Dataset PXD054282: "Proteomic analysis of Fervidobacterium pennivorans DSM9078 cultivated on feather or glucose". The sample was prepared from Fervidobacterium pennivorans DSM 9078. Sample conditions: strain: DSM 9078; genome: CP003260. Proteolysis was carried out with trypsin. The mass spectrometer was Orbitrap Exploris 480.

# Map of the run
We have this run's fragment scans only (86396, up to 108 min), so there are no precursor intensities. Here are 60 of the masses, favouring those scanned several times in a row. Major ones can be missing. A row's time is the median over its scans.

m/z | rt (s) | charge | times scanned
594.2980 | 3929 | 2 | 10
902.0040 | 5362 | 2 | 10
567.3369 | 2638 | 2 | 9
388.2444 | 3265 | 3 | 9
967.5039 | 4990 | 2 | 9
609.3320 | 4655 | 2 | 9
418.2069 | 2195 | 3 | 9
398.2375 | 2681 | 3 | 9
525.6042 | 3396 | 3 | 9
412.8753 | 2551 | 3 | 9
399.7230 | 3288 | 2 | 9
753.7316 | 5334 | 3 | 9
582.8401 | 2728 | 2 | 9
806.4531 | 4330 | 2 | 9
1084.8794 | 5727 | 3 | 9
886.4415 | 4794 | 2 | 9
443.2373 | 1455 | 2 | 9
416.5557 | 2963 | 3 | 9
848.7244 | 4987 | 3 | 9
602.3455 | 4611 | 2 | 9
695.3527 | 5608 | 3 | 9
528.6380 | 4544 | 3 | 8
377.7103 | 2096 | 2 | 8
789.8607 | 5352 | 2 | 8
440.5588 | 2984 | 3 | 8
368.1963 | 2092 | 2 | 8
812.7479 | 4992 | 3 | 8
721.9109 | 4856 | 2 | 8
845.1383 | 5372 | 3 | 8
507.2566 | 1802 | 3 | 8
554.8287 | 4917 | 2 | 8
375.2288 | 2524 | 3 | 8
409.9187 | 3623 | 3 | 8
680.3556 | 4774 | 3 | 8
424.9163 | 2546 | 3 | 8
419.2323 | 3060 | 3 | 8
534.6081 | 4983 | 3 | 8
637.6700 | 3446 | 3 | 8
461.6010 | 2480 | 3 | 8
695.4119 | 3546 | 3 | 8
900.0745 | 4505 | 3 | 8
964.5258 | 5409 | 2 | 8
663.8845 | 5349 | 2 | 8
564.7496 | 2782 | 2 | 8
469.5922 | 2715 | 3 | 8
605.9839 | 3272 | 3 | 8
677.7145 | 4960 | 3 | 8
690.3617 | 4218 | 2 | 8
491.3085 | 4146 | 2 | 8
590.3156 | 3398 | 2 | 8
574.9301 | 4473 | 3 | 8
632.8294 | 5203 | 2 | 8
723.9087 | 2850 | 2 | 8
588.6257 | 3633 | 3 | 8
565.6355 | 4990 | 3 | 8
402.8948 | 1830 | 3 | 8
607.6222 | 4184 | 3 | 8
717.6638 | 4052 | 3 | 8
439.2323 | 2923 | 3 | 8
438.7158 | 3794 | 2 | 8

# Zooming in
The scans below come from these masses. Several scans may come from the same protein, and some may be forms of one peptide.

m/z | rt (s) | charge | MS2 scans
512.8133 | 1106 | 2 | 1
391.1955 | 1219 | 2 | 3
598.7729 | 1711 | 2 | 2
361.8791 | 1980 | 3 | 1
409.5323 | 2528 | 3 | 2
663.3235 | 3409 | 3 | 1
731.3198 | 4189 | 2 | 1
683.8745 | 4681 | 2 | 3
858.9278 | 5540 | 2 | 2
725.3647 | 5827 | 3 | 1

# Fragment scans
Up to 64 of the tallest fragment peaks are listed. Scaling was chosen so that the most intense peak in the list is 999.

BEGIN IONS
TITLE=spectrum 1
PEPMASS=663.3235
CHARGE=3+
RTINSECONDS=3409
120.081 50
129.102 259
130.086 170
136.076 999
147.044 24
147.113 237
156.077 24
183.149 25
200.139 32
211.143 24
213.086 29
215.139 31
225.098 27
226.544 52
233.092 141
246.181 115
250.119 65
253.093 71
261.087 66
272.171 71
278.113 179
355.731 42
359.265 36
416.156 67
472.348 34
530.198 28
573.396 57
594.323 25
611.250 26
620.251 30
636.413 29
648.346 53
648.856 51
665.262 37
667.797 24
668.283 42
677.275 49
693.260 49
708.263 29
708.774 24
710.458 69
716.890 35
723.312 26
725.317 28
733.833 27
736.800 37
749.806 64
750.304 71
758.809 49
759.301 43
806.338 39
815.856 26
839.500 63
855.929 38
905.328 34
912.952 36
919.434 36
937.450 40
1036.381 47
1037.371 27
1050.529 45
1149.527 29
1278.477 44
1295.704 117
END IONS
Annotation:
y1 +K	147.11
y2 +V	246.18
y3 +I	359.27
y4 +L	472.35
y5 +T	573.40
y6 +H	710.46
y6++	355.73
y7 +E	839.50
y11	1295.70
y12++ +H	716.89
y14++ +YD	855.93
y15++ +N	912.95
b2 +YN	278.11
b5 +YDH	693.26
b8 +PDM	1036.38
b12++	758.81
y1-H2O	129.10
y1-NH3	130.09
b2-NH3	261.09
b12-H2O++	749.81
b12-NH3++	750.30
a2	250.12
PD internal	213.09
TL internal	215.14
DH-CO internal	225.10
DH internal	253.09
YDH internal	416.16
NYDH internal	530.20
PDMIEH internal	723.31
imm(Y)	136.08
Likeliest peptide: YNYDHPDMIEHTLIVK (99%)
Source protein: Uridine kinase (Ferpe_0500, H9UAU5)

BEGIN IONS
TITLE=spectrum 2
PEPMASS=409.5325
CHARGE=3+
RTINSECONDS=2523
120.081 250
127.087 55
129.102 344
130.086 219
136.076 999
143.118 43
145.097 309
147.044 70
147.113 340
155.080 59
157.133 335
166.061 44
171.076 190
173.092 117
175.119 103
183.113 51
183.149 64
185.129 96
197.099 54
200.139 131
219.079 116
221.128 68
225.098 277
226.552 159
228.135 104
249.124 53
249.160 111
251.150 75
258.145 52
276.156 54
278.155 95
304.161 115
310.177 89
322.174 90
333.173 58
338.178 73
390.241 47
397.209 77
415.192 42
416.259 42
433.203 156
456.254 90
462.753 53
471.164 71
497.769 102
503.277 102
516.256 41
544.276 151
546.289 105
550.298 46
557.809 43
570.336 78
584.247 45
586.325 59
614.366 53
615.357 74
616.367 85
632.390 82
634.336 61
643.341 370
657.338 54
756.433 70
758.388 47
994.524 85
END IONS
Annotation:
y1 +R	175.12
y2 +E	304.16
y3 +E	433.20
y4 +L	546.29
y5 +P	643.34
y5++	322.17
y6 +I	756.43
b4	471.16
b5 +I	584.25
y3-H2O	415.19
a2	219.08
Likeliest peptide: DMSHIPLEER (99%)
Source protein: Uridine kinase (Ferpe_0500, H9UAU5)

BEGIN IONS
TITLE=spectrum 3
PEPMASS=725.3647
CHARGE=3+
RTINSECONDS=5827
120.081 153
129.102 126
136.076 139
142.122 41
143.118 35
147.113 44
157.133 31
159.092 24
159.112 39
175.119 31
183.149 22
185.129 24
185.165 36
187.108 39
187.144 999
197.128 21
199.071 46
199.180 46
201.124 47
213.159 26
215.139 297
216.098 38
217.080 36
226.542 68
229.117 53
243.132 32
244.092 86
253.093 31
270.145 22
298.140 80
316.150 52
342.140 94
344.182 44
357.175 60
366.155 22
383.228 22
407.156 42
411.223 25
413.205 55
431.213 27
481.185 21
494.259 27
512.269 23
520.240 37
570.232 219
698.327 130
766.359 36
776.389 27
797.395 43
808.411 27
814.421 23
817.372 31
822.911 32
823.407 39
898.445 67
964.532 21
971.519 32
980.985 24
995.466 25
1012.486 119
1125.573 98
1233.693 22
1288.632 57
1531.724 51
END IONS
Annotation:
y3 +HDA	342.14
y5 +PM	570.23
y6 +K	698.33
y7 +V	797.40
y8 +T	898.45
y9 +N	1012.49
y10 +L	1125.57
y11 +Y	1288.63
y13 +DQ	1531.72
y13++	766.36
y14++ +I	822.91
b2 +TI	215.14
b3 +E	344.18
b4 +S	431.21
y9-NH3	995.47
b2-H2O	197.13
b4-H2O	413.21
b5-H2O	512.27
a2	187.14
SV-CO internal	159.11
VI-CO internal	185.17
SV internal	187.11
ES-H2O internal	199.07
TV internal	201.12
VI internal	213.16
NT internal	216.10
ES internal	217.08
ID internal	229.12
IE internal	243.13
DQ internal	244.09
HD internal	253.09
ESV-H2O internal	298.14
ESV internal	316.15
IDQ internal	357.18
DQY internal	407.16
PMHD internal	481.19
IDQY internal	520.24
imm(Y)	136.08
y14++ 13C	823.41
Likeliest peptide: TIESVIDQYLNTVKPMHDA (99%)
Source protein: Uridine kinase (Ferpe_0500, H9UAU5)

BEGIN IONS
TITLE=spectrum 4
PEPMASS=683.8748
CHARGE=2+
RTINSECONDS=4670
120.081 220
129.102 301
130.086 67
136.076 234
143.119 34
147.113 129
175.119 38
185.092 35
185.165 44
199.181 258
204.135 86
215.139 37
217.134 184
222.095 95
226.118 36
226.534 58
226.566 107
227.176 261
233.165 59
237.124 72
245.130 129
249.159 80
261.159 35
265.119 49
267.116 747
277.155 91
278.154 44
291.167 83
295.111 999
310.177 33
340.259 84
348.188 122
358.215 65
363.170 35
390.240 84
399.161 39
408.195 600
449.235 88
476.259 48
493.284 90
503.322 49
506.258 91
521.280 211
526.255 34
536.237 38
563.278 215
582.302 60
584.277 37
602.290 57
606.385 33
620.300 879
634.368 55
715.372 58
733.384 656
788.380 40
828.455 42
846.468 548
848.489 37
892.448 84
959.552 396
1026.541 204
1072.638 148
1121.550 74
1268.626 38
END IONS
Annotation:
y1 +K	147.11
y2 +G	204.14
y3 +S	291.17
y4 +G	348.19
y5 +T	449.24
y6 +G	506.26
y7 +G	563.28
y8 +G	620.30
y9 +I	733.38
y10 +L	846.47
y11 +I	959.55
y12 +I	1072.64
b2 +MY	295.11
b3 +I	408.20
b4 +I	521.28
b5 +L	634.37
y1-H2O	129.10
y1-NH3	130.09
y8-H2O	602.29
y9-H2O	715.37
y10-H2O	828.46
a2	267.12
a4	493.28
II-CO internal	199.18
II internal	227.18
YI-CO internal	249.16
YI internal	277.16
IIL internal	340.26
YII internal	390.24
YIIL internal	503.32
imm(Y)	136.08
Likeliest peptide: MYIILIGGGTGSGK (99%)
Source protein: Uridine kinase (Ferpe_0500, H9UAU5)

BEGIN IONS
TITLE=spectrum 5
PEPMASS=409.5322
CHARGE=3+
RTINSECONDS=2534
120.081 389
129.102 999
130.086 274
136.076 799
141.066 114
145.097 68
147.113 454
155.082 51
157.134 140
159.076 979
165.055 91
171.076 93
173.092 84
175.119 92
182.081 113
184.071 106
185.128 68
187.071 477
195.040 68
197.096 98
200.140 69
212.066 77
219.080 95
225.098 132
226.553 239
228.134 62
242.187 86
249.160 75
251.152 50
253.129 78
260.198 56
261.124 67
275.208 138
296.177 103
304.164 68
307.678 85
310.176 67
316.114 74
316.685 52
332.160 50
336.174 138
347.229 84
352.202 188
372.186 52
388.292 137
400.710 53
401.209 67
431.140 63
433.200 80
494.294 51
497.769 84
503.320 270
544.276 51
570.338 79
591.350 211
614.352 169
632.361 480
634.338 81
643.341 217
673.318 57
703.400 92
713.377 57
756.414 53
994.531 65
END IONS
The same precursor as scan 2 and at about the same time. Shared peaks include scan 2's y1, y2, y3 and y5.
Annotation:
y1 +R	175.12
y2 +E	304.16
y3 +E	433.20
y5 +PL	643.34
y6 +I	756.41
a2	219.08
Likeliest peptide: DMSHIPLEER (90%)
Source protein: Uridine kinase (Ferpe_0500, H9UAU5)

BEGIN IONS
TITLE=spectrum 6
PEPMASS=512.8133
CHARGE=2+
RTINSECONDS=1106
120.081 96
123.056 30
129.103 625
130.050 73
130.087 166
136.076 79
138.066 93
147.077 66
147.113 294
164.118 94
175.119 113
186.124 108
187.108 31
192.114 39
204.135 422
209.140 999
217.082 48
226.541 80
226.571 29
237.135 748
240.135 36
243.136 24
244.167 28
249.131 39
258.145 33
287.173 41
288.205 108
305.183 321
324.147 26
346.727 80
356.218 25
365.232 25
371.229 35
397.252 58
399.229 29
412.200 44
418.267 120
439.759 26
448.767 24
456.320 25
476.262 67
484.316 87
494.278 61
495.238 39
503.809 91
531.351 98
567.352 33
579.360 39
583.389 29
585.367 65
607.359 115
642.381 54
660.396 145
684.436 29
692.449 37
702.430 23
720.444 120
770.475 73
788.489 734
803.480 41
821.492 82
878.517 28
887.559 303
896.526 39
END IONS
Annotation:
y1 +K	147.11
y2 +G	204.14
y3 +T	305.18
y4 +L	418.27
y5 +L	531.35
y6 +E	660.40
y7 +K	788.49
y8 +V	887.56
b2 +HV	237.14
b3 +K	365.23
b4 +E	494.28
b5 +L	607.36
b6 +L	720.44
b7 +T	821.49
b8 +G	878.52
b8++	439.76
y1-H2O	129.10
y1-NH3	130.09
y2-H2O	186.12
y2-NH3	187.11
y3-H2O	287.17
y6-H2O	642.38
y7-H2O	770.48
b4-H2O	476.26
b6-H2O	702.43
b7-H2O	803.48
a2	209.14
a5	579.36
a6	692.45
prec-H2O++	503.81
KE-H2O internal	240.14
EL internal	243.14
KE internal	258.15
ELL internal	356.22
KEL internal	371.23
KELL internal	484.32
Likeliest peptide: HVKELLTGK (99%)
Source protein: Uridine kinase (Ferpe_0500, H9UAU5)

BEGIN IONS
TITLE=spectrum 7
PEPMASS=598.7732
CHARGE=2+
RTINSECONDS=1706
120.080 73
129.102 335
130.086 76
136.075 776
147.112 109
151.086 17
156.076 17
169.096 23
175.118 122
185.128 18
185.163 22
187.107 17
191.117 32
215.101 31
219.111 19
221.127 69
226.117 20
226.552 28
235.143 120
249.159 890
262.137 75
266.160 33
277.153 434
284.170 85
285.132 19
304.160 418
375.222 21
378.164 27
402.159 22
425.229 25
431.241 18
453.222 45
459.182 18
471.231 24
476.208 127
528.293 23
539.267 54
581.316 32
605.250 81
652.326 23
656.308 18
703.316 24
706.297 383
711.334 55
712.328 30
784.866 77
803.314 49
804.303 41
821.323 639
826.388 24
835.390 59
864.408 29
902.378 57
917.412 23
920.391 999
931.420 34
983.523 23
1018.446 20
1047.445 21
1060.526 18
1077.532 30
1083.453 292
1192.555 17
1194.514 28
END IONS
Annotation:
y1 +R	175.12
y2 +E	304.16
y4 +GD	476.21
y5 +E	605.25
y6 +T	706.30
y7 +D	821.32
y8 +V	920.39
y9 +Y	1083.45
b2 +IY	277.15
y3-NH3	402.16
y4-NH3	459.18
y7-H2O	803.31
y7-NH3	804.30
y8-H2O	902.38
a2	249.16
VD-CO internal	187.11
VD internal	215.10
YVD internal	378.16
imm(Y)	136.08
Likeliest peptide: IYVDTEGDER (99%)
Source protein: Uridine kinase (Ferpe_0500, H9UAU5)

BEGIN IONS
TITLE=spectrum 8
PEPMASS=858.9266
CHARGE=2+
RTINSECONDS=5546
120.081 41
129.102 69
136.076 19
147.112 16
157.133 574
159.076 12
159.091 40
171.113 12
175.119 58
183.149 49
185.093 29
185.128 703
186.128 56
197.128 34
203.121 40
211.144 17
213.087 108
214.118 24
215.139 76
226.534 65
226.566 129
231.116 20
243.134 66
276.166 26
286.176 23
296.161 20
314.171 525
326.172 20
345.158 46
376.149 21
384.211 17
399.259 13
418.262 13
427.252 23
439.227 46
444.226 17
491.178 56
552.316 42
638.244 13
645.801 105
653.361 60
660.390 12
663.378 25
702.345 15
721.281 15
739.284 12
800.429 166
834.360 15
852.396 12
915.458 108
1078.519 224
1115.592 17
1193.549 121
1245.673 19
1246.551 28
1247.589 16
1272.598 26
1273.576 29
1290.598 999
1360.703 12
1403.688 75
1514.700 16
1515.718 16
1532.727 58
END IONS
Annotation:
y1 +R	175.12
y2 +T	276.17
y3 +Y	439.23
y4 +L	552.32
y5 +T	653.36
y6 +F	800.43
y7 +D	915.46
y8 +Y	1078.52
y9 +D	1193.55
y10 +P	1290.60
y10++	645.80
y11 +L	1403.69
y11++	702.35
y12 +E	1532.73
b2 +AI	185.13
b3 +E	314.17
b4 +L	427.25
y10-H2O	1272.60
y10-NH3	1273.58
y12-H2O	1514.70
b3-H2O	296.16
a2	157.13
a3	286.18
a4	399.26
LP-CO internal	183.15
PD-CO internal	185.09
TL-H2O internal	197.13
LP internal	211.14
PD internal	213.09
TL internal	215.14
IE internal	243.13
LPD internal	326.17
PDY internal	376.15
PDYD internal	491.18
PDYDF internal	638.24
imm(F)	120.08
imm(Y)	136.08
Likeliest peptide: AIELPDYDFTLYTR (99%)
Source protein: Uridine kinase (Ferpe_0500, H9UAU5)

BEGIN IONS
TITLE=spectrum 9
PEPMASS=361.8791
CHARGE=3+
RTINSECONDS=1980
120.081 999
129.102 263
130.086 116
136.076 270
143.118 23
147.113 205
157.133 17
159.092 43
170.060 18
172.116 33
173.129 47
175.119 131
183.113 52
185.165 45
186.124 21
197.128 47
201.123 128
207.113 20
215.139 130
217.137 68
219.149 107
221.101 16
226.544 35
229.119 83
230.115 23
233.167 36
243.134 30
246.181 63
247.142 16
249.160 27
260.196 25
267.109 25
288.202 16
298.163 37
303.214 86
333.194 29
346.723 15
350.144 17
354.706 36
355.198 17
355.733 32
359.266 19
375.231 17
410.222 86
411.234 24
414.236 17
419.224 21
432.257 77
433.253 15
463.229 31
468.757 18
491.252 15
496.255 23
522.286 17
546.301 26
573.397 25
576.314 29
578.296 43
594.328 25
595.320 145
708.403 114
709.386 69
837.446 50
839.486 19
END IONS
Compared with scan 1, the neutral mass is about 904.33 Da lighter. Shared peaks include that scan's y1, y2, y3, y5 and y6++.
Annotation:
y1 +K	147.11
y2 +V	246.18
y3 +I	359.27
y5 +TL	573.40
y6++ +H	355.73
y1-H2O	129.10
y1-NH3	130.09
y6-H2O++	346.72
a2	217.14
Likeliest peptide: MIEHTLIVK (90%)
Source protein: Uridine kinase (Ferpe_0500, H9UAU5)

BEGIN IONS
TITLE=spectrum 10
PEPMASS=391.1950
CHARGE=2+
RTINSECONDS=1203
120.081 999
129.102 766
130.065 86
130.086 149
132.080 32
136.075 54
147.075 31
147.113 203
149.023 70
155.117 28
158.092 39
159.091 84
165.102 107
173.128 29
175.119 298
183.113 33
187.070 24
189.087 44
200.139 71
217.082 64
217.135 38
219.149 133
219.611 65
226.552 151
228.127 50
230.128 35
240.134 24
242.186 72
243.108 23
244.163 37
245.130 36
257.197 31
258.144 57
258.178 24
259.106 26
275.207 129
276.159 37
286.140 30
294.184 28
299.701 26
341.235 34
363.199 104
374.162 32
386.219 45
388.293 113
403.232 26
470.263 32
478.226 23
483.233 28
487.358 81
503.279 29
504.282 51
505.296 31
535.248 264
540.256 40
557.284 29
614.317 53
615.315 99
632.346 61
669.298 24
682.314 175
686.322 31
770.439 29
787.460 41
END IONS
Annotation:
y1 +R	175.12
y3 +ST	363.20
y4 +D	478.23
y5 +G	535.25
y6 +F	682.31
y1-NH3	158.09
a2	219.15
imm(F)	120.08
Likeliest peptide: VFGDSTR (99%)
Source protein: Transcriptional regulator (Ferpe_0669, H9UBA3)

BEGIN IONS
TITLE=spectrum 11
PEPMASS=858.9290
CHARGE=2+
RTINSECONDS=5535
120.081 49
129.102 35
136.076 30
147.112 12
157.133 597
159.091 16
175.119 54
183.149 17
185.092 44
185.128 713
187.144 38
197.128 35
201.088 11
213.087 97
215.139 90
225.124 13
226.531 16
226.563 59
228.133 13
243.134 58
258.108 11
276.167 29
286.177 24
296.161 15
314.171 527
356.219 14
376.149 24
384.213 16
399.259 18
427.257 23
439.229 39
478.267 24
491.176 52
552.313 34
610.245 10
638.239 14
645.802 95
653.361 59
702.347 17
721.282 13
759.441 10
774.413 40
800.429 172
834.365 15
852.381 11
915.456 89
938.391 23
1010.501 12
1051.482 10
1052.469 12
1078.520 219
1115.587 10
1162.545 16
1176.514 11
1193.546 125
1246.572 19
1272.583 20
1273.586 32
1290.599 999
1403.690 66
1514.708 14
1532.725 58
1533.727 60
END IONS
The same precursor as scan 8 and at about the same time. The peaks in common include scan 8's y7, y8, y9, y10, y10++, y11, y11++ and y12.
Annotation:
y1 +R	175.12
y2 +T	276.17
y3 +Y	439.23
y4 +L	552.31
y5 +T	653.36
y6 +F	800.43
y7 +D	915.46
y8 +Y	1078.52
y9 +D	1193.55
y10 +P	1290.60
y10++	645.80
y11 +L	1403.69
y11++	702.35
y12 +E	1532.73
b2 +AI	185.13
b3 +E	314.17
b4 +L	427.26
y9-NH3	1176.51
y10-H2O	1272.58
y12-H2O	1514.71
b3-H2O	296.16
a2	157.13
a3	286.18
a4	399.26
PD-CO internal	185.09
TL-CO internal	187.14
TL-H2O internal	197.13
PD internal	213.09
TL internal	215.14
IE-H2O internal	225.12
IE internal	243.13
IEL internal	356.22
PDY internal	376.15
PDYD internal	491.18
imm(F)	120.08
imm(Y)	136.08
y12 13C	1533.73
Likeliest peptide: AIELPDYDFTLYTR (99%)
Source protein: Uridine kinase (Ferpe_0500, H9UAU5)

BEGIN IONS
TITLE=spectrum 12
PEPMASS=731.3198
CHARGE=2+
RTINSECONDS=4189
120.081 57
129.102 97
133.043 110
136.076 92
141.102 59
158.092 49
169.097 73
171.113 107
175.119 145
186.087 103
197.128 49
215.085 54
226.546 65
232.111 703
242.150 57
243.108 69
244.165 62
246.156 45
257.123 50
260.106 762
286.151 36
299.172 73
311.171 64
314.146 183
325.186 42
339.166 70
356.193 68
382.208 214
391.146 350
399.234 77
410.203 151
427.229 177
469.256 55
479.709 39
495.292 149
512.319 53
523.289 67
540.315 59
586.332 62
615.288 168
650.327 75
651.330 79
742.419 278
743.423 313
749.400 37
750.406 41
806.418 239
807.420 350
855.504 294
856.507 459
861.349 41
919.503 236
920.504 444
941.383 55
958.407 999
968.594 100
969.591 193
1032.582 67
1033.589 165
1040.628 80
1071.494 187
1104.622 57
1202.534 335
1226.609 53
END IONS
Annotation:
y1 +R	175.12
y4 +NYY	615.29
y6 +MD	861.35
y7 +P	958.41
y7++	479.71
y8 +L	1071.49
y9 +M	1202.53
b2 +C[Carbamidomethyl]V	260.11
b3 +M	391.15
y1-NH3	158.09
y7-NH3	941.38
a1	133.04
a2	232.11
imm(Y)	136.08
Likeliest peptide: C[Carbamidomethyl]VMLPMDNYYR (99%)
Source protein: Uridine kinase (Ferpe_0500, H9UAU5)
Probably mixed in: LGANAILGVSM[Oxidation]AVAR, 2+, precursor 729.91. Ions: b2 171.11, b3 242.15, y2 246.16, b4 356.19, b5 427.23, b6 540.32, y6 650.33, y7 749.40, y8 806.42, y9 919.50, y10 1032.58

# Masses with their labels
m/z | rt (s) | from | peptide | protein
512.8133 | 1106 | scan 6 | HVKELLTGK | Uridine kinase (H9UAU5)
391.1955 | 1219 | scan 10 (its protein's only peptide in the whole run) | VFGDSTR | Transcriptional regulator (H9UBA3) (rests on one peptide)
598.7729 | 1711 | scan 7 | IYVDTEGDER | Uridine kinase (H9UAU5)
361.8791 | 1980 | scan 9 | MIEHTLIVK | Uridine kinase (H9UAU5)
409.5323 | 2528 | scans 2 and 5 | DMSHIPLEER | Uridine kinase (H9UAU5)
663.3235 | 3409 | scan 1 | YNYDHPDMIEHTLIVK | Uridine kinase (H9UAU5)
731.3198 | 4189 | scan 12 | C[Carbamidomethyl]VMLPMDNYYR | Uridine kinase (H9UAU5)
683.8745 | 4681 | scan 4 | MYIILIGGGTGSGK | Uridine kinase (H9UAU5)
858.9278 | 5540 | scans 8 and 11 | AIELPDYDFTLYTR | Uridine kinase (H9UAU5)
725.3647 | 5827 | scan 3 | TIESVIDQYLNTVKPMHDA | Uridine kinase (H9UAU5)

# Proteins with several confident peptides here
- Scans 1, 2, 3, 4, 5, 6, 7, 8, 9, 11 and 12: 9 peptides of Uridine kinase (Ferpe_0500, H9UAU5). These scans cover residues 1-14, 30-50, 53-91, 125-134 and 149-167 of its 201 residues.